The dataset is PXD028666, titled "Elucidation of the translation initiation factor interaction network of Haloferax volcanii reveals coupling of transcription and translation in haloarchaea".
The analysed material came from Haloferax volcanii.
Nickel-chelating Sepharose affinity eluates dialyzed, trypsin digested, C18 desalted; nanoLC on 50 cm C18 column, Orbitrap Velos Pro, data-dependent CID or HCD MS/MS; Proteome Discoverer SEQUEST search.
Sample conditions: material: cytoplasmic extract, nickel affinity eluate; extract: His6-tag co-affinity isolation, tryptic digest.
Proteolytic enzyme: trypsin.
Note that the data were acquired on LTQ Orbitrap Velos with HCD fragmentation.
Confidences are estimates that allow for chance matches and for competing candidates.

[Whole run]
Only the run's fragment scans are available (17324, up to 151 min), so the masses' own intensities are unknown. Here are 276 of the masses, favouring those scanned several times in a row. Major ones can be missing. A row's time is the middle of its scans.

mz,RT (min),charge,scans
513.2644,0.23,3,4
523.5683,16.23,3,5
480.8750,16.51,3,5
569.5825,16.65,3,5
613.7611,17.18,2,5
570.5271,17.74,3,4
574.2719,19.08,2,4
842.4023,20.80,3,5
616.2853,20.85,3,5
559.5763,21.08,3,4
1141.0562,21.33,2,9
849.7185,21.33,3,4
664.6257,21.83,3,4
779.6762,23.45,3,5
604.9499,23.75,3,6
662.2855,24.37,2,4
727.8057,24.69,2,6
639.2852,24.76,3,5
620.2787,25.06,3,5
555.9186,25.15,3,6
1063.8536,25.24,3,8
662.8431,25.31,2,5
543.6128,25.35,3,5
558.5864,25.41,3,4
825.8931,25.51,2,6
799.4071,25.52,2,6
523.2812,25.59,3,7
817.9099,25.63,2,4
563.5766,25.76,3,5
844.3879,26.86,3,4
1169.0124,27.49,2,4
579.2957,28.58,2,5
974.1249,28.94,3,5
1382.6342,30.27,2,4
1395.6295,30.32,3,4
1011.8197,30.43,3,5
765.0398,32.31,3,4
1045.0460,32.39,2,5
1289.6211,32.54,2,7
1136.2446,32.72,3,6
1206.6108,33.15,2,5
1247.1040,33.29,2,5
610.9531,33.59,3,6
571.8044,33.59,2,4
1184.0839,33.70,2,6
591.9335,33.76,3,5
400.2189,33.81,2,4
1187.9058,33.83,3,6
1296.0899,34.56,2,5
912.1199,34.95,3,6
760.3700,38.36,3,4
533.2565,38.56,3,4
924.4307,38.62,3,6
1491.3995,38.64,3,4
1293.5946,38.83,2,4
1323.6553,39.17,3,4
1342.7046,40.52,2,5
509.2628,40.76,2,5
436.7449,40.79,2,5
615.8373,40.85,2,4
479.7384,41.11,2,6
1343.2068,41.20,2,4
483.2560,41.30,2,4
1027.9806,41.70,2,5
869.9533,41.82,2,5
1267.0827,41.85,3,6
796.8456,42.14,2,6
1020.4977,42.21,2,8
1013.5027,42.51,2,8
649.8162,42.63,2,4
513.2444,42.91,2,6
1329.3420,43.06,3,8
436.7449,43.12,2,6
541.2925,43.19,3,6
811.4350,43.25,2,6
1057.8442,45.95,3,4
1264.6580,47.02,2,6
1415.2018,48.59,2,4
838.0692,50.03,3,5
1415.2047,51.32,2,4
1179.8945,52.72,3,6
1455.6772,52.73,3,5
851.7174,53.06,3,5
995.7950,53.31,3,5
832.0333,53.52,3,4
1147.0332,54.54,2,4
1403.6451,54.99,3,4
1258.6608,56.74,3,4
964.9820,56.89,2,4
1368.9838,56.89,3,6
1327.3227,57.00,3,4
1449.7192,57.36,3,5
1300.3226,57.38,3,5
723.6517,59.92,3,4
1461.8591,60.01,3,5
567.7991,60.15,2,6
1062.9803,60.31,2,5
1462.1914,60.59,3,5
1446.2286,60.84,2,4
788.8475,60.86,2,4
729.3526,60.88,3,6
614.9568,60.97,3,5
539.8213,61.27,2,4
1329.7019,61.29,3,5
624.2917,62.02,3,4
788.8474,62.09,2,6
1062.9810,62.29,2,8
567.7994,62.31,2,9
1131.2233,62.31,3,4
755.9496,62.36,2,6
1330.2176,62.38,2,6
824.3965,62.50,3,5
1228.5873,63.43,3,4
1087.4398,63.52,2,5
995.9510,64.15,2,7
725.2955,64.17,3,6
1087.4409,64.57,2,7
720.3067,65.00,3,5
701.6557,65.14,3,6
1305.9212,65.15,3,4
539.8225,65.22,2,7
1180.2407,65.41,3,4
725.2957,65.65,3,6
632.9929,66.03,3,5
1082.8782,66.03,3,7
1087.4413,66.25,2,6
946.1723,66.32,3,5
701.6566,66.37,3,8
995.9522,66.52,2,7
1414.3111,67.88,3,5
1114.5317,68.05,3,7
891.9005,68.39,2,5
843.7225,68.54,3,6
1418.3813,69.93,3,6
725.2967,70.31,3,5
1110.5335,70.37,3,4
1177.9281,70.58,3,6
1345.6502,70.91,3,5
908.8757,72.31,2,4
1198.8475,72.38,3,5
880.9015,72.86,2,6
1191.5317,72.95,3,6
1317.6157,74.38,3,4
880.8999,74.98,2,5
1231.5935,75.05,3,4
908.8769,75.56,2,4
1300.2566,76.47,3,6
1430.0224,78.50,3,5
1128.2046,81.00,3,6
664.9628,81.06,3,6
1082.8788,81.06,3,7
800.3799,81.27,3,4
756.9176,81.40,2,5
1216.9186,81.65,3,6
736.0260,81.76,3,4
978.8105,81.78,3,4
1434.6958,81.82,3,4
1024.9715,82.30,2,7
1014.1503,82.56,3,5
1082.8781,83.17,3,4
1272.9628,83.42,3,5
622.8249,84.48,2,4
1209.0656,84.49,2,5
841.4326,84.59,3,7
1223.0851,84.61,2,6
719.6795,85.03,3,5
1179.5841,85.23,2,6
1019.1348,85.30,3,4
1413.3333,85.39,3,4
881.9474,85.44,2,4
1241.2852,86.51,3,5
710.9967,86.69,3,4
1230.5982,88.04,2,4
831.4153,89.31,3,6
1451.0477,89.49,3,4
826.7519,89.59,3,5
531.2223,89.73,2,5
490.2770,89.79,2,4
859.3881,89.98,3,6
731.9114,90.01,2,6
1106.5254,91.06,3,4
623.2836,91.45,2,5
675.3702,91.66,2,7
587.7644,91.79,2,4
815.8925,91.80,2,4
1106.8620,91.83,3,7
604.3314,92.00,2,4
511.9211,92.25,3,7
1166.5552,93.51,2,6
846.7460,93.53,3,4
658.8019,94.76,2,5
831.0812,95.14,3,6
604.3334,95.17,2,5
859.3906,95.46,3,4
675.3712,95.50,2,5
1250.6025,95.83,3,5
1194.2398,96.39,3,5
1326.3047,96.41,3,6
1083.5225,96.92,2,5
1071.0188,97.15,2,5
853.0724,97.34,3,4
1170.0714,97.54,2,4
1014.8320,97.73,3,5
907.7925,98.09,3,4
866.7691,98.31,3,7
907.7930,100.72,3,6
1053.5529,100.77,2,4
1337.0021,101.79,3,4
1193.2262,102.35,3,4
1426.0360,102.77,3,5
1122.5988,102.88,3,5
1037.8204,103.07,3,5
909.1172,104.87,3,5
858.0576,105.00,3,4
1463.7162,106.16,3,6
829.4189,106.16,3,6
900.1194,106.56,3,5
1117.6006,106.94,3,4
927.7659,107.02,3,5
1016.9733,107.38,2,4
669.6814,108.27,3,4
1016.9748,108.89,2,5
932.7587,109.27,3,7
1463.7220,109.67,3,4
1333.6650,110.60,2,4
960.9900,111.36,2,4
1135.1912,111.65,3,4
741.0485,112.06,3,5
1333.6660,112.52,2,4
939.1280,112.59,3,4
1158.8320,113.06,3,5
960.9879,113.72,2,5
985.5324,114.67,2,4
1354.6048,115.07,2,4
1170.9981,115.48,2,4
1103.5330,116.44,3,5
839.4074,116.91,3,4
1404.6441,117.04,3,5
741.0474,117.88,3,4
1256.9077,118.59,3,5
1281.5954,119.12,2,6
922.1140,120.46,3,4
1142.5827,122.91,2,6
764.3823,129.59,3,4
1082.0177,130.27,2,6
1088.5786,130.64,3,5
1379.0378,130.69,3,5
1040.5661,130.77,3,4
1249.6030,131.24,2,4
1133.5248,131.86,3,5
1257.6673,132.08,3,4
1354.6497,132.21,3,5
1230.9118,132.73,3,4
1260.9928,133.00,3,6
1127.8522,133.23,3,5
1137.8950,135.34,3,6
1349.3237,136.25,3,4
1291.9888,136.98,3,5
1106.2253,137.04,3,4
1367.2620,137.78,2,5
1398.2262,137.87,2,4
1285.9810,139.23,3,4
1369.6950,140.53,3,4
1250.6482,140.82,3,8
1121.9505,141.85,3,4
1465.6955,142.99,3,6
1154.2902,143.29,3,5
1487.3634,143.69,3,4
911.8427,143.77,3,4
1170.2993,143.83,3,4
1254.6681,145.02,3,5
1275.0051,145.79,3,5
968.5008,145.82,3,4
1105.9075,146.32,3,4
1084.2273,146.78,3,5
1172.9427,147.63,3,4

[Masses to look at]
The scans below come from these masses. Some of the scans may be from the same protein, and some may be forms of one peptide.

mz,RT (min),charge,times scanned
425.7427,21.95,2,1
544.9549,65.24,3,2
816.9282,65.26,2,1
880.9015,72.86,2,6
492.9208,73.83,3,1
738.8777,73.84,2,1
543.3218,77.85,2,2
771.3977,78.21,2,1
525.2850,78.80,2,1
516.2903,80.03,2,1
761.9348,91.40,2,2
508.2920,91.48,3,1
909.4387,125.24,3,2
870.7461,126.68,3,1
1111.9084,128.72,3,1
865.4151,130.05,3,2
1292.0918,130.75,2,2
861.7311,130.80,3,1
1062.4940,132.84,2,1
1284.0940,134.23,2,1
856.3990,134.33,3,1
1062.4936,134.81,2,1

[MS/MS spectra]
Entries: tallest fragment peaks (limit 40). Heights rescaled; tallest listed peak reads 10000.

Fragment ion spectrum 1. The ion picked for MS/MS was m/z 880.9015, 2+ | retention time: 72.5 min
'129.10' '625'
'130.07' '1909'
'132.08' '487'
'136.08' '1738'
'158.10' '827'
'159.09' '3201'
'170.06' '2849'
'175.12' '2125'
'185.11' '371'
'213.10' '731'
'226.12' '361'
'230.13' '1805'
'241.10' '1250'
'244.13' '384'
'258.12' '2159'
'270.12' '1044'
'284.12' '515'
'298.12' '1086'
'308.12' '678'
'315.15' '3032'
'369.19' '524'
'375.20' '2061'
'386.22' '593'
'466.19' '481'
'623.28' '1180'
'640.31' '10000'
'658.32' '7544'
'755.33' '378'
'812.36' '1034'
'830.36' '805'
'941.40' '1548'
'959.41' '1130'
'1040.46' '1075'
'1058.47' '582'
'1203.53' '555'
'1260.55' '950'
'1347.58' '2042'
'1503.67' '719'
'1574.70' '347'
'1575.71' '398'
Best hit: not identified

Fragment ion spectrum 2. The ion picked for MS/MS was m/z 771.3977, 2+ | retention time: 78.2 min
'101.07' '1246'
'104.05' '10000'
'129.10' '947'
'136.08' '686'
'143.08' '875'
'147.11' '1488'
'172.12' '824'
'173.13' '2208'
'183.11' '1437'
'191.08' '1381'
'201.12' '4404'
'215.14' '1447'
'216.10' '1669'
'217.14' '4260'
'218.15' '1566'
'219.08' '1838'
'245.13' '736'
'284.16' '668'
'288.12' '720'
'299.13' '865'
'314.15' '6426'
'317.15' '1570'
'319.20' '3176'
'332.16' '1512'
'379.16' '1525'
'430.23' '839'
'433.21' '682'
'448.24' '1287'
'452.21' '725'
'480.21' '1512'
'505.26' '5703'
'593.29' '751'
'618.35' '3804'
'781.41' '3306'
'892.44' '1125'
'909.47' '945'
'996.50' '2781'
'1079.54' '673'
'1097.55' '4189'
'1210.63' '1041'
Best hit: LSMITSQYLGETAK
Confidence: confident, 99%
Protein: ATP-binding protein (JK351_12610, A0A8T5CEP5)
Annotated peaks:
m/z 101.07: imm(Q)
m/z 104.05: imm(M)
m/z 129.10: y1-H2O
m/z 136.08: imm(Y)
m/z 147.11: y1
m/z 173.13: a2
m/z 183.11: b2-H2O
m/z 191.08: int. SM-CO
m/z 201.12: b2
m/z 215.14: int. IT
m/z 216.10: int. SQ
m/z 217.14: int. MI-CO
m/z 218.15: y2
m/z 219.08: int. SM
m/z 245.13: int. MI
m/z 288.12: int. GET
m/z 299.13: int. TSQ-H2O
m/z 314.15: b3-H2O
m/z 317.15: int. TSQ
m/z 319.20: y3
m/z 332.16: b3
m/z 379.16: int. SQY
m/z 430.23: y4-H2O
m/z 433.21: int. SMIT
m/z 448.24: y4
m/z 480.21: int. TSQY
m/z 505.26: y5
m/z 618.35: y6
m/z 781.41: y7
m/z 892.44: y8-NH3
m/z 909.47: y8
m/z 996.50: y9
m/z 1079.54: y10-H2O
m/z 1097.55: y10
m/z 1210.63: y11

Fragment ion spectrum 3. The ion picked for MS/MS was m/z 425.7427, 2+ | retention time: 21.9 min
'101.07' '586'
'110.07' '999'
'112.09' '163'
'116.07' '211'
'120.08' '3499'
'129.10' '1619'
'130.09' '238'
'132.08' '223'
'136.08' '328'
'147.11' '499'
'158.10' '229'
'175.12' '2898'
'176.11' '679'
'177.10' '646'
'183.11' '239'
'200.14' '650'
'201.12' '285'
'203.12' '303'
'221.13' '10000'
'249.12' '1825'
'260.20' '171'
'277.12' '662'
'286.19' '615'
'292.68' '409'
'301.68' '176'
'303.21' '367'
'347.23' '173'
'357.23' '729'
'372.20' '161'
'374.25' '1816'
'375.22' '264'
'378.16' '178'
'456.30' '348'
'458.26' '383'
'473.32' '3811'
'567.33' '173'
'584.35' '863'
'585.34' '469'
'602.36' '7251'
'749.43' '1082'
Best hit: TFEVAKR
Confidence: confident, 99%
Protein: ATP-binding protein (JK351_12610, A0A8T5CEP5)
Annotated peaks:
m/z 112.09: imm(R-NH3)
m/z 120.08: imm(F)
m/z 175.12: y1
m/z 200.14: int. AK
m/z 221.13: a2
m/z 249.12: b2
m/z 277.12: int. FE
m/z 286.19: y2-NH3
m/z 292.68: y5-H2O(2+)
m/z 301.68: y5(2+)
m/z 303.21: y2
m/z 357.23: y3-NH3
m/z 374.25: y3
m/z 375.22: y6(2+)
m/z 378.16: b3
m/z 456.30: y4-NH3
m/z 473.32: y4
m/z 584.35: y5-H2O
m/z 585.34: y5-NH3
m/z 602.36: y5
m/z 749.43: y6

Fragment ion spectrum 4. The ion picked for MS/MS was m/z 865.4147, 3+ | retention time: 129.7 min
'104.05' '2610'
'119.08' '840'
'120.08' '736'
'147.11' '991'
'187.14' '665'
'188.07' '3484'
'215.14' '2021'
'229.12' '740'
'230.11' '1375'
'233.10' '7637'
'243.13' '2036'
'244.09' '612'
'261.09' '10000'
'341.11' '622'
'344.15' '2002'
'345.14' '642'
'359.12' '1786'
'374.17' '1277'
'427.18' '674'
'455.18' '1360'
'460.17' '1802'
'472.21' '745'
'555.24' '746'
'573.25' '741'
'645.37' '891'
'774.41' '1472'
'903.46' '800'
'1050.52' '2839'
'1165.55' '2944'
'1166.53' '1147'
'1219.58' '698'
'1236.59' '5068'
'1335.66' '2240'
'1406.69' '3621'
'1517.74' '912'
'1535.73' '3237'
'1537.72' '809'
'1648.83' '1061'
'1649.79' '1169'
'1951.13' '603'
Best hit: MELTQDDLLEAVADFEERDNLK
Confidence: confident, 99%
Protein: ATP-binding protein (JK351_12610, A0A8T5CEP5)
Annotated peaks:
m/z 104.05: imm(M)
m/z 120.08: imm(F)
m/z 147.11: y1
m/z 187.14: int. LT-CO
m/z 215.14: int. LT
m/z 229.12: int. DL
m/z 230.11: int. TQ
m/z 233.10: a2
m/z 243.13: int. EL
m/z 244.09: int. QD
m/z 261.09: b2
m/z 344.15: int. DDL
m/z 359.12: int. QDD
m/z 374.17: b3
m/z 460.17: int. TQDD
m/z 645.37: y5
m/z 774.41: y6
m/z 903.46: y7
m/z 1050.52: y8
m/z 1165.55: y9
m/z 1236.59: y10
m/z 1335.66: y11
m/z 1406.69: y12
m/z 1535.73: y13
m/z 1648.83: y14

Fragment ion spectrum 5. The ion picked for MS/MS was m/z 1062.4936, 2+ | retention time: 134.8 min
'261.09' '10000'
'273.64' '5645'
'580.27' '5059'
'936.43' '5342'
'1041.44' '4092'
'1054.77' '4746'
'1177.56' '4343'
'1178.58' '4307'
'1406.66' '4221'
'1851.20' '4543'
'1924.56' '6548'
Against scan 4, this peptide measures about 470.25 Da lighter. Recurring here: that scan's b2. Shifted by that mass: scan 4's y8 to 580.27 (y4 here), y12 to 936.43 (y8 here).
Best hit: MELTQDDLLEAVADFEER
Confidence: probable, 90%
Protein: ATP-binding protein (JK351_12610, A0A8T5CEP5)
Annotated peaks:
m/z 261.09: b2
m/z 580.27: y4
m/z 936.43: y8
m/z 1406.66: y12

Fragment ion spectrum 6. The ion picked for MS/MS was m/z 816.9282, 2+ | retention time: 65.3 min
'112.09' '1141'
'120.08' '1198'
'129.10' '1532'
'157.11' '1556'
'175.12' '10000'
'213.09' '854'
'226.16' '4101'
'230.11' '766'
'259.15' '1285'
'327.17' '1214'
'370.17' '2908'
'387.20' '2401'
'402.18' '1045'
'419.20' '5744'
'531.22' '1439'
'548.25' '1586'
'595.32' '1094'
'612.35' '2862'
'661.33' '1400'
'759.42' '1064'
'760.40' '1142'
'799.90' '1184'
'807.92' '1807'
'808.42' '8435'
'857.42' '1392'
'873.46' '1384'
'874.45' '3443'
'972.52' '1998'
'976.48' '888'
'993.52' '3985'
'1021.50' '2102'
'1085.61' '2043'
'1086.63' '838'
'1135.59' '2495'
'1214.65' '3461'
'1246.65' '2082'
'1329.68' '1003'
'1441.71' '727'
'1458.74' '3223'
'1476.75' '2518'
Best hit: RFDEIVNFPKPDR
Confidence: confident, 99%
Protein: ATP-binding protein (JK351_12610, A0A8T5CEP5)
Annotated peaks:
m/z 112.09: imm(R-NH3)
m/z 120.08: imm(F)
m/z 157.11: y1-H2O
m/z 175.12: y1
m/z 213.09: int. PD
m/z 226.16: int. PK
m/z 370.17: y3-NH3
m/z 387.20: y3
m/z 402.18: b3-NH3
m/z 419.20: b3
m/z 531.22: b4-NH3
m/z 548.25: b4
m/z 595.32: y5-NH3
m/z 612.35: y5
m/z 661.33: b5
m/z 759.42: y6
m/z 760.40: b6
m/z 807.92: p-H2O(2+)
m/z 808.42: p-NH3(2+)
m/z 857.42: b7-NH3
m/z 873.46: y7
m/z 874.45: b7
m/z 972.52: y8
m/z 993.52: a8
m/z 1021.50: b8
m/z 1085.61: y9
m/z 1214.65: y10
m/z 1246.65: b10
m/z 1329.68: y11
m/z 1441.71: b12-NH3
m/z 1458.74: b12
m/z 1476.75: y12

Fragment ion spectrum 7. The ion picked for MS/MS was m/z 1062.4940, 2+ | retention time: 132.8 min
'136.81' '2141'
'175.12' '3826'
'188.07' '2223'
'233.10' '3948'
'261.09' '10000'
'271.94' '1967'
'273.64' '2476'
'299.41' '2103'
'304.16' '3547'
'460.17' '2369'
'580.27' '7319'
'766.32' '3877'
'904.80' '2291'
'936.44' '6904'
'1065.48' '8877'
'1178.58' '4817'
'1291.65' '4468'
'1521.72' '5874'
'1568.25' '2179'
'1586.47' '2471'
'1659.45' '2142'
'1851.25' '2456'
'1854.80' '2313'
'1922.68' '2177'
The same precursor as scan 5, but 2 min earlier. The peaks in common include that scan's b2, y4 and y8.
Best hit: MELTQDDLLEAVADFEER
Confidence: confident, 99%
Protein: ATP-binding protein (JK351_12610, A0A8T5CEP5)
Annotated peaks:
m/z 175.12: y1
m/z 233.10: a2
m/z 261.09: b2
m/z 304.16: y2
m/z 460.17: int. TQDD
m/z 580.27: y4
m/z 936.44: y8
m/z 1065.48: y9
m/z 1178.58: y10
m/z 1291.65: y11
m/z 1521.72: y13

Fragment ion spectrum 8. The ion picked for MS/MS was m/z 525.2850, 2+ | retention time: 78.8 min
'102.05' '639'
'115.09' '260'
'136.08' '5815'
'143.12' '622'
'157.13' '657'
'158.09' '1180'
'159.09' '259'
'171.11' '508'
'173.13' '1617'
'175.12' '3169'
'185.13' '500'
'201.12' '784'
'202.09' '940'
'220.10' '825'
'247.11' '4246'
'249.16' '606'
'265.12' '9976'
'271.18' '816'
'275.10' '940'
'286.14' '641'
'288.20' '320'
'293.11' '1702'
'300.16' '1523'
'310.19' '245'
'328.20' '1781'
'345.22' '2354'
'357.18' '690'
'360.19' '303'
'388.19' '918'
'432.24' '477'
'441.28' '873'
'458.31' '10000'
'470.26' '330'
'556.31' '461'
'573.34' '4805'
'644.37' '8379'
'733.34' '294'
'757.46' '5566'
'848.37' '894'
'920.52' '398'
Best hit: EYLADIGLR
Confidence: confident, 99%
Protein: ATP-binding protein (JK351_12610, A0A8T5CEP5)
Annotated peaks:
m/z 102.05: a1
m/z 136.08: imm(Y)
m/z 143.12: int. IG-CO
m/z 157.13: int. LA-CO
m/z 158.09: y1-NH3
m/z 171.11: int. IG
m/z 175.12: y1
m/z 185.13: int. LA
m/z 265.12: a2
m/z 271.18: y2-NH3
m/z 275.10: b2-H2O
m/z 286.14: int. DIG
m/z 288.20: y2
m/z 293.11: b2
m/z 300.16: int. LAD
m/z 328.20: y3-NH3
m/z 345.22: y3
m/z 357.18: int. ADIG
m/z 388.19: b3-H2O
m/z 441.28: y4-NH3
m/z 458.31: y4
m/z 556.31: y5-NH3
m/z 573.34: y5
m/z 644.37: y6
m/z 757.46: y7
m/z 920.52: y8

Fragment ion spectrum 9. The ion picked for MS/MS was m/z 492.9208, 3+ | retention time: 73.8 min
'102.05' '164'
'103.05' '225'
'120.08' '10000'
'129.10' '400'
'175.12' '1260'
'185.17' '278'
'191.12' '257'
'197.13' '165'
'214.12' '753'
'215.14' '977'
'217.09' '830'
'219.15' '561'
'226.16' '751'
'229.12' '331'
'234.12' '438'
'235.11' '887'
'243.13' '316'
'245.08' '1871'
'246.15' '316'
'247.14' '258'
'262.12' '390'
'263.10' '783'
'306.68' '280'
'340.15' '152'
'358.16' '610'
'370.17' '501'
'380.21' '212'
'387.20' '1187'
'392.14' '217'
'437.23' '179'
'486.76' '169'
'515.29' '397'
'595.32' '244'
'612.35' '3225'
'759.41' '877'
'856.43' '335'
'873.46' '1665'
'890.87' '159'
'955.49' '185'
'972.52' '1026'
Against scan 6, this peptide measures about 156.10 Da lighter. Recurring here: that scan's y1, y3, y5, y6, y7 and y8. Moved by the same mass: that scan's b3 to 263.10 (b2 here), b4 to 392.14 (b3 here).
Best hit: FDEIVNFPKPDR
Confidence: confident, 99%
Protein: ATP-binding protein (JK351_12610, A0A8T5CEP5)
Annotated peaks:
m/z 102.05: imm(E)
m/z 120.08: imm(F)
m/z 175.12: y1
m/z 214.12: int. VN
m/z 215.14: int. EI-CO
m/z 226.16: int. PK
m/z 234.12: int. NF-CO
m/z 235.11: a2
m/z 243.13: int. EI
m/z 245.08: int. DE
m/z 262.12: int. NF
m/z 263.10: b2
m/z 306.68: y5(2+)
m/z 340.15: int. DEI-H2O
m/z 358.16: int. DEI
m/z 370.17: y3-NH3
m/z 380.21: y6(2+)
m/z 387.20: y3
m/z 392.14: b3
m/z 437.23: y7(2+)
m/z 486.76: y8(2+)
m/z 515.29: y4
m/z 595.32: y5-NH3
m/z 612.35: y5
m/z 759.41: y6
m/z 856.43: y7-NH3
m/z 873.46: y7
m/z 955.49: y8-NH3
m/z 972.52: y8

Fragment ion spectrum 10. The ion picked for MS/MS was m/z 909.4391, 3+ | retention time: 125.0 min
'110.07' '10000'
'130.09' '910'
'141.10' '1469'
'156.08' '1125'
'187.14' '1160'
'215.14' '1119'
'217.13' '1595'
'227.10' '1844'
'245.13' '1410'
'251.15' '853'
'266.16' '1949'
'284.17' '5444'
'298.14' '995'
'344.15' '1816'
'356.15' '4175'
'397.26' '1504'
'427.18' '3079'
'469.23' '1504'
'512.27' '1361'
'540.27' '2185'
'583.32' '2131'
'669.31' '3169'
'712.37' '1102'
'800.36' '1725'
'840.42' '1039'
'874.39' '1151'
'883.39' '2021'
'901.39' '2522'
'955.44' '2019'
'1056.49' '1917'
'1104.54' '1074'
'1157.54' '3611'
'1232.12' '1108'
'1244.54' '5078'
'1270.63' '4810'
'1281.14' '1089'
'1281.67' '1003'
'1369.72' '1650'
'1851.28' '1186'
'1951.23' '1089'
Best hit: APEEIEMTLDDLVLTTDQEGEIHK
Confidence: confident, 98%
Protein: ATP-binding protein (JK351_12610, A0A8T5CEP5)
Annotated peaks:
m/z 110.07: imm(H)
m/z 130.09: y1-NH3
m/z 141.10: a2
m/z 187.14: int. TL-CO
m/z 215.14: int. TL
m/z 227.10: int. PE
m/z 251.15: int. IH
m/z 266.16: y2-H2O
m/z 284.17: y2
m/z 298.14: b3
m/z 344.15: int. LDD
m/z 356.15: int. PEE
m/z 397.26: y3
m/z 427.18: b4
m/z 469.23: y8-H2O(2+)
m/z 540.27: b5
m/z 583.32: y5
m/z 669.31: b6
m/z 712.37: y6
m/z 800.36: b7
m/z 840.42: y7
m/z 883.39: b8-H2O
m/z 901.39: b8
m/z 955.44: y8
m/z 1056.49: y9
m/z 1157.54: y10
m/z 1244.54: b11
m/z 1270.63: y11
m/z 1369.72: y12

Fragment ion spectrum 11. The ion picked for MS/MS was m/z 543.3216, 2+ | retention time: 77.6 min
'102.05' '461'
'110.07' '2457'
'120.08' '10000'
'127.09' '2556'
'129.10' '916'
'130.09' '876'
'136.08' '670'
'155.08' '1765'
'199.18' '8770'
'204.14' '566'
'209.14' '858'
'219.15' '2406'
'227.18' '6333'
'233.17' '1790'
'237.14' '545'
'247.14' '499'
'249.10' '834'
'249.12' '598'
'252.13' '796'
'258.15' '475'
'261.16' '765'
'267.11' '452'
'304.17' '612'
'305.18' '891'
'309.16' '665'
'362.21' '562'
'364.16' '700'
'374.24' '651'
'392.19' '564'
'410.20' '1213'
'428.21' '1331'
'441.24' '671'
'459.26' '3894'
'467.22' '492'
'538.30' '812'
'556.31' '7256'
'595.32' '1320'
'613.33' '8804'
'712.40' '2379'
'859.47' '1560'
Best hit: ILFVGPPGTGK
Confidence: confident, 98%
Protein: ATP-binding protein (JK351_12610, A0A8T5CEP5)
Annotated peaks:
m/z 120.08: imm(F)
m/z 127.09: int. GP-CO
m/z 129.10: y1-H2O
m/z 130.09: y1-NH3
m/z 155.08: int. GP
m/z 199.18: a2
m/z 204.14: y2
m/z 219.15: int. FV-CO
m/z 227.18: b2
m/z 233.17: int. LF-CO
m/z 247.14: int. FV
m/z 252.13: int. GPP
m/z 261.16: int. LF
m/z 304.17: int. FVG
m/z 305.18: y3
m/z 309.16: int. GPPG
m/z 362.21: y4
m/z 374.24: b3
m/z 410.20: int. PPGTG
m/z 441.24: y5-H2O
m/z 459.26: y5
m/z 538.30: y6-H2O
m/z 556.31: y6
m/z 595.32: y7-H2O
m/z 613.33: y7
m/z 712.40: y8
m/z 859.47: y9

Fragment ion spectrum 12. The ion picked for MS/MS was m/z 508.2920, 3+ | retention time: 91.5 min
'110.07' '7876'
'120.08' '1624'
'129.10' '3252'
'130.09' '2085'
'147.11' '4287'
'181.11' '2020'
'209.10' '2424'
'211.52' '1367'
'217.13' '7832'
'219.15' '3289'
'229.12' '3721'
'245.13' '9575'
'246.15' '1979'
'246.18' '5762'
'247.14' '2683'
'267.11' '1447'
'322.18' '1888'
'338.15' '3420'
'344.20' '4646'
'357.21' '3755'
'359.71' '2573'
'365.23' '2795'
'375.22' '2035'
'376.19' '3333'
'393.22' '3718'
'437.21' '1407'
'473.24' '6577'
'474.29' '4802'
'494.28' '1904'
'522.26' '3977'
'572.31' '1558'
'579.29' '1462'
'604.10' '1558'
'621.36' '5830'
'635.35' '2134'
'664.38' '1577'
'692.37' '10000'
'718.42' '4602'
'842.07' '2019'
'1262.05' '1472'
Best hit: ALAHELGLPFVEVK
Confidence: confident, 99%
Protein: ATP-binding protein (JK351_12610, A0A8T5CEP5)
Annotated peaks:
m/z 110.07: imm(H)
m/z 120.08: imm(F)
m/z 129.10: y1-H2O
m/z 130.09: y1-NH3
m/z 147.11: y1
m/z 181.11: int. AH-CO
m/z 209.10: int. AH
m/z 217.13: int. PF-CO
m/z 219.15: int. FV-CO
m/z 229.12: int. VE
m/z 245.13: int. PF
m/z 246.18: y2
m/z 247.14: int. FV
m/z 267.11: int. HE
m/z 338.15: int. AHE
m/z 344.20: int. PFV
m/z 357.21: y3-H2O
m/z 359.71: y6(2+)
m/z 365.23: a4
m/z 375.22: y3
m/z 376.19: int. FVE
m/z 393.22: b4
m/z 437.21: int. HELG
m/z 473.24: int. PFVE
m/z 474.29: y4
m/z 522.26: b5
m/z 572.31: int. PFVEV
m/z 621.36: y5
m/z 635.35: b6
m/z 664.38: a7
m/z 692.37: b7
m/z 718.42: y6

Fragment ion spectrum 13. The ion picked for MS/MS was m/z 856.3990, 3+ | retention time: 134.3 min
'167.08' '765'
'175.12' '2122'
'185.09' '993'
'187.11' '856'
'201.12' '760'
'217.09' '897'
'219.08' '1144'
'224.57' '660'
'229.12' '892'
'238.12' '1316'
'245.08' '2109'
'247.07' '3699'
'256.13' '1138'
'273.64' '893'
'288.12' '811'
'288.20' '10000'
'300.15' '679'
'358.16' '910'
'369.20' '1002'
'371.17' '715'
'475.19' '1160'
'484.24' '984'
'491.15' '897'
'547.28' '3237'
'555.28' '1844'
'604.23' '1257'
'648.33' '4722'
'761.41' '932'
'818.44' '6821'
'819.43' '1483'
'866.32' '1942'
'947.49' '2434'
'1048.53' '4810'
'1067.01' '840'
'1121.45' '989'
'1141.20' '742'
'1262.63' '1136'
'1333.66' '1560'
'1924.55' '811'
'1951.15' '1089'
Best hit: MDIDEFDPSAIADVTEGLTGSDLR
Confidence: confident, 99%
Protein: ATP-binding protein (JK351_12610, A0A8T5CEP5)
Annotated peaks:
m/z 167.08: int. PS-H2O
m/z 175.12: y1
m/z 185.09: int. PS
m/z 201.12: int. VT
m/z 219.08: a2
m/z 229.12: int. DI
m/z 238.12: int. PSA-H2O
m/z 245.08: int. DE
m/z 247.07: b2
m/z 256.13: int. PSA
m/z 288.12: int. TEG
m/z 288.20: y2
m/z 300.15: int. IAD
m/z 358.16: int. IDE
m/z 475.19: b4
m/z 547.28: y5
m/z 555.28: int. PSAIAD
m/z 604.23: b5
m/z 648.33: y6
m/z 761.41: y7
m/z 818.44: y8
m/z 866.32: b7
m/z 947.49: y9
m/z 1048.53: y10
m/z 1121.45: b10
m/z 1262.63: y12
m/z 1333.66: y13

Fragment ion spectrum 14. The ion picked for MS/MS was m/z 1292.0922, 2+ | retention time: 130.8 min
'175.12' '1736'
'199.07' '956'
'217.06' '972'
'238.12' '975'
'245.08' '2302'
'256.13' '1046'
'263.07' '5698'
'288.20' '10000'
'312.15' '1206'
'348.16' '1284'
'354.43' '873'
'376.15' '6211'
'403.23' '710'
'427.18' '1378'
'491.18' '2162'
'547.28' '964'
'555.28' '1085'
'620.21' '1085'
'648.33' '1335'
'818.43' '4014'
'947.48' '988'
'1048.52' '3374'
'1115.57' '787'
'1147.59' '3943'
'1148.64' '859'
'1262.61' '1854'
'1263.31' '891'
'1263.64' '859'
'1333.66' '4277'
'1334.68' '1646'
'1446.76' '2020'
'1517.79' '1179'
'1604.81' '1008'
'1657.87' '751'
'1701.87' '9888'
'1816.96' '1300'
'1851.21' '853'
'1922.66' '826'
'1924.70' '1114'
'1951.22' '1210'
Relative to scan 13, the neutral mass is about 15.99 Da heavier. Recurring here: that scan's y2, y5, y6, y8, y9, y10, y12 and y13. Moved by the same mass: scan 13's b2 to 263.07, b4 to 491.18, b5 to 620.21.
Best hit: M(ox)DIDEFDPSAIADVTEGLTGSDLR
Confidence: confident, 99%
Protein: ATP-binding protein (JK351_12610, A0A8T5CEP5)
Annotated peaks:
m/z 175.12: y1
m/z 199.07: b2-CH4SO
m/z 238.12: int. PSA-H2O
m/z 245.08: int. DE
m/z 256.13: int. PSA
m/z 263.07: b2
m/z 288.20: y2
m/z 312.15: b3-CH4SO
m/z 348.16: a3
m/z 376.15: b3
m/z 403.23: y3
m/z 427.18: b4-CH4SO
m/z 491.18: b4
m/z 547.28: y5
m/z 620.21: b5
m/z 648.33: y6
m/z 818.43: y8
m/z 947.48: y9
m/z 1048.52: y10
m/z 1147.59: y11
m/z 1262.61: y12
m/z 1333.66: y13
m/z 1446.76: y14
m/z 1517.79: y15
m/z 1604.81: y16
m/z 1701.87: y17

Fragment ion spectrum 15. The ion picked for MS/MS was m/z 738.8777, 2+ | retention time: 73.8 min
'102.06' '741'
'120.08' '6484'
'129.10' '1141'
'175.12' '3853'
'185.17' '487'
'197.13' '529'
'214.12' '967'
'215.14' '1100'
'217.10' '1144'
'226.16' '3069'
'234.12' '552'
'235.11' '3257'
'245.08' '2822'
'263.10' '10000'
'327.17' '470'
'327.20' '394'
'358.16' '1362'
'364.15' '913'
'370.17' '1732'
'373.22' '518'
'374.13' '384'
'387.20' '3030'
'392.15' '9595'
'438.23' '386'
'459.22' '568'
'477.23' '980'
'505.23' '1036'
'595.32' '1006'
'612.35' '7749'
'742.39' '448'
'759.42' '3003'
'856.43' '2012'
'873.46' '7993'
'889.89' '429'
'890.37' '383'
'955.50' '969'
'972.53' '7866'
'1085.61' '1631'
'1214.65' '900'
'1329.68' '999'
Same neutral mass as scan 9, at another charge and at about the same time. Shared peaks include scan 9's b2, b3, y1, y3, y5, y6, y7 and y8.
Best hit: FDEIVNFPKPDR
Confidence: confident, 99%
Protein: ATP-binding protein (JK351_12610, A0A8T5CEP5)
Annotated peaks:
m/z 102.06: imm(E)
m/z 120.08: imm(F)
m/z 175.12: y1
m/z 214.12: int. VN
m/z 226.16: int. PK
m/z 235.11: a2
m/z 245.08: int. DE
m/z 263.10: b2
m/z 327.20: int. IVN
m/z 358.16: int. DEI
m/z 364.15: a3
m/z 370.17: y3-NH3
m/z 373.22: int. FPK
m/z 374.13: b3-H2O
m/z 387.20: y3
m/z 392.15: b3
m/z 438.23: int. PKPD
m/z 477.23: a4
m/z 505.23: b4
m/z 595.32: y5-NH3
m/z 612.35: y5
m/z 742.39: y6-NH3
m/z 759.42: y6
m/z 856.43: y7-NH3
m/z 873.46: y7
m/z 955.50: y8-NH3
m/z 972.53: y8
m/z 1085.61: y9
m/z 1214.65: y10
m/z 1329.68: y11

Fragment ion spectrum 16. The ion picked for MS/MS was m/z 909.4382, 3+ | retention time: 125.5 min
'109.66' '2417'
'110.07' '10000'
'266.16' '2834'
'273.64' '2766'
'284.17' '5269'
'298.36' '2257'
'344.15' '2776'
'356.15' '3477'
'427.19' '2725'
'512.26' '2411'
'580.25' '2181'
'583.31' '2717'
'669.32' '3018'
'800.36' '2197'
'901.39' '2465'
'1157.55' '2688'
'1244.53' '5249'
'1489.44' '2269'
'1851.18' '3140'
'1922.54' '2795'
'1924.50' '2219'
Same precursor as scan 10. The peaks in common include that scan's b4, b6, b7, b8, b11, y2, y5 and y10.
Best hit: APEEIEMTLDDLVLTTDQEGEIHK
Confidence: probable, 90%
Protein: ATP-binding protein (JK351_12610, A0A8T5CEP5)
Annotated peaks:
m/z 110.07: imm(H)
m/z 266.16: y2-H2O
m/z 284.17: y2
m/z 344.15: int. LDD
m/z 356.15: int. PEE
m/z 427.19: b4
m/z 583.31: y5
m/z 669.32: b6
m/z 800.36: b7
m/z 901.39: b8
m/z 1157.55: y10
m/z 1244.53: b11

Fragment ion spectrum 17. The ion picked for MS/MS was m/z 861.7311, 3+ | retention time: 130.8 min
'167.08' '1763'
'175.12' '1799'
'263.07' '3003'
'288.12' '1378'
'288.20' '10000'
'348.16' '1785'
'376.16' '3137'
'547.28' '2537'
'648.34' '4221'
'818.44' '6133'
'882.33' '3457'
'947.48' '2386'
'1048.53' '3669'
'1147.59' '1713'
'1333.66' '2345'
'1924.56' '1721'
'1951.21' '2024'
Same neutral mass as scan 14, at another charge and at about the same time. Recurring here: scan 14's y2, y5, y6, y8, y9, y10, y11 and y13.
Best hit: M(ox)DIDEFDPSAIADVTEGLTGSDLR
Confidence: confident, 99%
Protein: ATP-binding protein (JK351_12610, A0A8T5CEP5)
Annotated peaks:
m/z 175.12: y1
m/z 263.07: b2
m/z 288.12: int. TEG
m/z 288.20: y2
m/z 348.16: a3
m/z 376.16: b3
m/z 547.28: y5
m/z 648.34: y6
m/z 818.44: y8
m/z 882.33: b7
m/z 947.48: y9
m/z 1048.53: y10
m/z 1147.59: y11
m/z 1333.66: y13

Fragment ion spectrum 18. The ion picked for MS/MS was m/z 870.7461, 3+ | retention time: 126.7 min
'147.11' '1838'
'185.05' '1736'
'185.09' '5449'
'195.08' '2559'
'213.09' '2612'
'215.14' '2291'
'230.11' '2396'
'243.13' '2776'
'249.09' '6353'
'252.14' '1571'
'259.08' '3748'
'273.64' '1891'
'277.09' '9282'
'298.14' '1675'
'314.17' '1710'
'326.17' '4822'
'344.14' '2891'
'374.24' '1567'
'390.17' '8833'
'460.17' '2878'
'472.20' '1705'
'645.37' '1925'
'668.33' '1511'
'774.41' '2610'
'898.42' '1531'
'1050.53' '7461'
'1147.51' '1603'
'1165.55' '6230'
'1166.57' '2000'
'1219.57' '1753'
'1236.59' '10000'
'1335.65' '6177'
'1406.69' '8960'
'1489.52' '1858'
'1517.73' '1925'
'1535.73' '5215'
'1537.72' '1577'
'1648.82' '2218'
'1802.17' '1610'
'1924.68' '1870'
Compared with scan 4, this peptide measures about 15.99 Da heavier. Shared peaks include that scan's y6, y8, y9, y10, y11, y12, y13 and y14. Moved by the same mass: that scan's b2 to 277.09, b3 to 390.17.
Best hit: M(ox)ELTQDDLLEAVADFEERDNLK
Confidence: confident, 99%
Protein: ATP-binding protein (JK351_12610, A0A8T5CEP5)
Annotated peaks:
m/z 147.11: y1
m/z 213.09: b2-CH4SO
m/z 215.14: int. LT
m/z 230.11: int. TQ
m/z 243.13: int. EL
m/z 249.09: a2
m/z 259.08: b2-H2O
m/z 277.09: b2
m/z 314.17: int. LEA
m/z 326.17: b3-CH4SO
m/z 344.14: int. DDL
m/z 374.24: y3
m/z 390.17: b3
m/z 460.17: int. TQDD
m/z 472.20: int. QDDL
m/z 645.37: y5
m/z 668.33: y11(2+)
m/z 774.41: y6
m/z 1050.53: y8
m/z 1165.55: y9
m/z 1219.57: y10-NH3
m/z 1236.59: y10
m/z 1335.65: y11
m/z 1406.69: y12
m/z 1517.73: y13-H2O
m/z 1535.73: y13
m/z 1648.82: y14

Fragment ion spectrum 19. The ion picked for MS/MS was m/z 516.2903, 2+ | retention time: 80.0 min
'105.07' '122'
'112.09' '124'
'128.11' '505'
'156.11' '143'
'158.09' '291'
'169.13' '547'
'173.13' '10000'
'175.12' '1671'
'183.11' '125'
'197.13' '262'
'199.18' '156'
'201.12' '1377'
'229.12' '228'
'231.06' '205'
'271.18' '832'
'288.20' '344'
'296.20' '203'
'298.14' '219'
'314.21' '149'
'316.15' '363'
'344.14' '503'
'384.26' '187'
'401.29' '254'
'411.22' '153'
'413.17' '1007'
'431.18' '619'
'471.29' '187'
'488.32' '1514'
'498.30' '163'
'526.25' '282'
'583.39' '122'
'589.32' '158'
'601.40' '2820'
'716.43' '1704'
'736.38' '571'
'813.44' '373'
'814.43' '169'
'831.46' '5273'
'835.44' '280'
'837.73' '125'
Best hit: SIDDISLIR
Confidence: confident, 99%
Protein: ATP-binding protein (JK351_12610, A0A8T5CEP5)
Annotated peaks:
m/z 112.09: imm(R-NH3)
m/z 158.09: y1-NH3
m/z 173.13: a2
m/z 175.12: y1
m/z 183.11: b2-H2O
m/z 201.12: b2
m/z 229.12: int. ID
m/z 231.06: int. DD
m/z 271.18: y2-NH3
m/z 288.20: y2
m/z 296.20: int. ISL-H2O
m/z 298.14: b3-H2O
m/z 314.21: int. ISL
m/z 316.15: b3
m/z 344.14: int. IDD
m/z 384.26: y3-NH3
m/z 401.29: y3
m/z 413.17: b4-H2O
m/z 431.18: b4
m/z 471.29: y4-NH3
m/z 488.32: y4
m/z 526.25: b5-H2O
m/z 583.39: y5-H2O
m/z 601.40: y5
m/z 716.43: y6
m/z 813.44: y7-H2O
m/z 814.43: y7-NH3
m/z 831.46: y7

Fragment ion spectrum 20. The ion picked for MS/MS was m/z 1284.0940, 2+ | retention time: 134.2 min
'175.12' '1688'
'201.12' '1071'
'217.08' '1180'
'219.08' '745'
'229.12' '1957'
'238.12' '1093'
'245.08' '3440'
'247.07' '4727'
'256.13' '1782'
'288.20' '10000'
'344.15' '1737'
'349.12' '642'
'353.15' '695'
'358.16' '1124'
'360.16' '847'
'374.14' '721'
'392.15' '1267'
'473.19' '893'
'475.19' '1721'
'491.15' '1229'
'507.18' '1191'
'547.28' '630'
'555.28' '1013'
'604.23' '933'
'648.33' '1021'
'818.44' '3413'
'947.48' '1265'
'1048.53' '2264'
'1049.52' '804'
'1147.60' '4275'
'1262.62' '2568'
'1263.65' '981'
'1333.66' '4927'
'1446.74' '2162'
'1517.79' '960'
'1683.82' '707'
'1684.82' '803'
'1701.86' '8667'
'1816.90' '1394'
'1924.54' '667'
The same neutral mass as scan 13, in a different charge state and at about the same time. Recurring here: scan 13's y2, y5, y6, y8, y9, y10, y12 and y13.
Best hit: MDIDEFDPSAIADVTEGLTGSDLR
Confidence: confident, 99%
Protein: ATP-binding protein (JK351_12610, A0A8T5CEP5)
Annotated peaks:
m/z 175.12: y1
m/z 201.12: int. VT
m/z 217.08: int. DE-CO
m/z 219.08: a2
m/z 229.12: int. DI
m/z 238.12: int. PSA-H2O
m/z 245.08: int. DE
m/z 247.07: b2
m/z 256.13: int. PSA
m/z 288.20: y2
m/z 344.15: int. DID
m/z 358.16: int. IDE
m/z 360.16: b3
m/z 374.14: int. DEF-H2O
m/z 392.15: int. DEF
m/z 473.19: int. DIDE
m/z 475.19: b4
m/z 547.28: y5
m/z 555.28: int. PSAIAD
m/z 604.23: b5
m/z 648.33: y6
m/z 818.44: y8
m/z 947.48: y9
m/z 1048.53: y10
m/z 1147.60: y11
m/z 1262.62: y12
m/z 1333.66: y13
m/z 1446.74: y14
m/z 1517.79: y15
m/z 1684.82: y17-NH3
m/z 1701.86: y17
m/z 1816.90: y18

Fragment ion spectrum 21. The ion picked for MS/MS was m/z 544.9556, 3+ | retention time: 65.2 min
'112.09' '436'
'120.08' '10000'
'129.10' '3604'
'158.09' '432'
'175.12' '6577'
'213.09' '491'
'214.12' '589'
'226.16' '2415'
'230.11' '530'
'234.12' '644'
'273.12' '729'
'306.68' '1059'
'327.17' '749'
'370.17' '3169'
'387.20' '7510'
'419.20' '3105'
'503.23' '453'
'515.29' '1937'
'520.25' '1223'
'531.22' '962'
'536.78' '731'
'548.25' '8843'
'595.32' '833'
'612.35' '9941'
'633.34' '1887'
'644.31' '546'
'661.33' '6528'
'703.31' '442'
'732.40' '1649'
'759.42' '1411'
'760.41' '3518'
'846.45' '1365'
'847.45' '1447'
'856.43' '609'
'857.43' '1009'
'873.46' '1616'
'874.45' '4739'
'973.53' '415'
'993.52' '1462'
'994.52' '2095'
The same neutral mass as scan 6, at another charge and at about the same time. Shared peaks include scan 6's b5, b6, b7, y1, y3, y5, y6 and y7.
Best hit: RFDEIVNFPKPDR
Confidence: confident, 99%
Protein: ATP-binding protein (JK351_12610, A0A8T5CEP5)
Annotated peaks:
m/z 112.09: imm(R-NH3)
m/z 120.08: imm(F)
m/z 158.09: y1-NH3
m/z 175.12: y1
m/z 213.09: int. PD
m/z 214.12: int. VN
m/z 226.16: int. PK
m/z 273.12: y2-NH3
m/z 306.68: y5(2+)
m/z 370.17: y3-NH3
m/z 387.20: y3
m/z 419.20: b3
m/z 515.29: y4
m/z 520.25: a4
m/z 531.22: b4-NH3
m/z 548.25: b4
m/z 595.32: y5-NH3
m/z 612.35: y5
m/z 633.34: a5
m/z 644.31: b5-NH3
m/z 661.33: b5
m/z 732.40: a6
m/z 759.42: y6
m/z 760.41: b6
m/z 846.45: a7
m/z 847.45: a7 iso1
m/z 856.43: b7-H2O
m/z 873.46: y7
m/z 874.45: b7

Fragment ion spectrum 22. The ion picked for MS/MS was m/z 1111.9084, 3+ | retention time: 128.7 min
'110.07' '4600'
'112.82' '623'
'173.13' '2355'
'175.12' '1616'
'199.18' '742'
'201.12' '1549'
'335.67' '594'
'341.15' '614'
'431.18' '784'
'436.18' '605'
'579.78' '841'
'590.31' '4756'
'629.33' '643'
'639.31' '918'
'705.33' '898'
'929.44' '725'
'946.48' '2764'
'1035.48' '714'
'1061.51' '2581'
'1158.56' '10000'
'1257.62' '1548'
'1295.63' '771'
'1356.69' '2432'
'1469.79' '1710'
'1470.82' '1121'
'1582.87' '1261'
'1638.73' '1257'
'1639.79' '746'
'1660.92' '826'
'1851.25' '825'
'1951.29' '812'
Relative to scan 19, the neutral mass is about 2302.14 Da heavier. Shared peaks include that scan's b2, b4 and y1.
Best hit: SIDDISLIRDEVILIGATNHPDQLDSAAWR
Confidence: probable, 90%
Protein: ATP-binding protein (JK351_12610, A0A8T5CEP5)
Annotated peaks:
m/z 110.07: imm(H)
m/z 173.13: a2
m/z 175.12: y1
m/z 201.12: b2
m/z 341.15: int. PDQ
m/z 431.18: b4
m/z 579.78: y10(2+)
m/z 590.31: y5
m/z 629.33: b11(2+)
m/z 639.31: y11-H2O(2+)
m/z 705.33: y6
m/z 929.44: y8-NH3
m/z 946.48: y8
m/z 1061.51: y9
m/z 1158.56: y10
m/z 1257.62: b11
m/z 1295.63: y11
m/z 1356.69: b12
m/z 1469.79: b13
m/z 1582.87: b14

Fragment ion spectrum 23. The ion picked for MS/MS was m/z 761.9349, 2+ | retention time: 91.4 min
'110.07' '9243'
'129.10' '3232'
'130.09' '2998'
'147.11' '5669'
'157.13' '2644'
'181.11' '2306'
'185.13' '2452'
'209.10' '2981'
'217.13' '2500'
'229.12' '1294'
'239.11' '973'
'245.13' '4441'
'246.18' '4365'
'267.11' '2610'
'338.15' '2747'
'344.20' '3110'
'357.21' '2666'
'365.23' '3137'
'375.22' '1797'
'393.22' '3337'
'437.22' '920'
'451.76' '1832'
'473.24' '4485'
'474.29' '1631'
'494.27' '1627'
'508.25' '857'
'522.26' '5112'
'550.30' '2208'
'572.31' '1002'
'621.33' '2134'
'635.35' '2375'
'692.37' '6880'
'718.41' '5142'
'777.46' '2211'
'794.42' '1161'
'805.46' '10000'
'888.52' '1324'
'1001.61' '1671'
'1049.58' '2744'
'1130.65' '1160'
Same neutral mass as scan 12, in a different charge state and at about the same time. Recurring here: that scan's b5, b6, b7, y1, y2, y3, y4 and y6.
Best hit: ALAHELGLPFVEVK
Confidence: confident, 99%
Protein: ATP-binding protein (JK351_12610, A0A8T5CEP5)
Annotated peaks:
m/z 110.07: imm(H)
m/z 129.10: y1-H2O
m/z 130.09: y1-NH3
m/z 147.11: y1
m/z 157.13: a2
m/z 181.11: int. AH-CO
m/z 185.13: b2
m/z 209.10: int. AH
m/z 217.13: int. PF-CO
m/z 229.12: int. VE
m/z 239.11: int. HE-CO
m/z 245.13: int. PF
m/z 246.18: y2
m/z 267.11: int. HE
m/z 338.15: int. AHE
m/z 344.20: int. PFV
m/z 357.21: y3-H2O
m/z 365.23: a4
m/z 375.22: y3
m/z 393.22: b4
m/z 437.22: int. HELG
m/z 451.76: b9(2+)
m/z 473.24: int. PFVE
m/z 474.29: y4
m/z 494.27: a5
m/z 522.26: b5
m/z 572.31: int. PFVEV
m/z 635.35: b6
m/z 692.37: b7
m/z 718.41: y6
m/z 777.46: a8
m/z 805.46: b8
m/z 888.52: y8
m/z 1001.61: y9
m/z 1049.58: b10
m/z 1130.65: y10

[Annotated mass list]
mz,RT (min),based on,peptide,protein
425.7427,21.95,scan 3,TFEVAKR,ATP-binding protein (A0A8T5CEP5)
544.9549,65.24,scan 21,RFDEIVNFPKPDR,ATP-binding protein (A0A8T5CEP5)
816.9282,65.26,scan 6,RFDEIVNFPKPDR,ATP-binding protein (A0A8T5CEP5)
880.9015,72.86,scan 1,unlabelled,-
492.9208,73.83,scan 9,FDEIVNFPKPDR,ATP-binding protein (A0A8T5CEP5)
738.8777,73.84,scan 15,FDEIVNFPKPDR,ATP-binding protein (A0A8T5CEP5)
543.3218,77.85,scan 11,ILFVGPPGTGK,ATP-binding protein (A0A8T5CEP5)
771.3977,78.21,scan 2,LSMITSQYLGETAK,ATP-binding protein (A0A8T5CEP5)
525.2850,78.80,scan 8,EYLADIGLR,ATP-binding protein (A0A8T5CEP5)
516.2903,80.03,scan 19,SIDDISLIR,ATP-binding protein (A0A8T5CEP5)
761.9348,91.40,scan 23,ALAHELGLPFVEVK,ATP-binding protein (A0A8T5CEP5)
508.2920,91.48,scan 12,ALAHELGLPFVEVK,ATP-binding protein (A0A8T5CEP5)
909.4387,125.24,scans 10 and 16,APEEIEMTLDDLVLTTDQEGEIHK,ATP-binding protein (A0A8T5CEP5)
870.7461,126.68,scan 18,M(ox)ELTQDDLLEAVADFEERDNLK,ATP-binding protein (A0A8T5CEP5)
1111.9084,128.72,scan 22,SIDDISLIRDEVILIGATNHPDQLDSAAWR,ATP-binding protein (A0A8T5CEP5)
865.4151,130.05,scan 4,MELTQDDLLEAVADFEERDNLK,ATP-binding protein (A0A8T5CEP5)
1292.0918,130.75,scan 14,M(ox)DIDEFDPSAIADVTEGLTGSDLR,ATP-binding protein (A0A8T5CEP5)
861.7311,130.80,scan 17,M(ox)DIDEFDPSAIADVTEGLTGSDLR,ATP-binding protein (A0A8T5CEP5)
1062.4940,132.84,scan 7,MELTQDDLLEAVADFEER,ATP-binding protein (A0A8T5CEP5)
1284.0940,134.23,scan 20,MDIDEFDPSAIADVTEGLTGSDLR,ATP-binding protein (A0A8T5CEP5)
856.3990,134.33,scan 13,MDIDEFDPSAIADVTEGLTGSDLR,ATP-binding protein (A0A8T5CEP5)
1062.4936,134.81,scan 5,MELTQDDLLEAVADFEER,ATP-binding protein (A0A8T5CEP5)

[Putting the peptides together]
- Scans 2, 3, 4, 5, 6, 7, 8, 9, 10, 11, 12, 13, 14, 15, 16, 17, 18, 19, 20, 21, 22 and 23: 13 peptides of ATP-binding protein (JK351_12610, A0A8T5CEP5). These scans cover residues 176-199, 208-216, 221-231, 237-264, 269-275, 311-353, 367-390 and 406-427 of its 474 residues.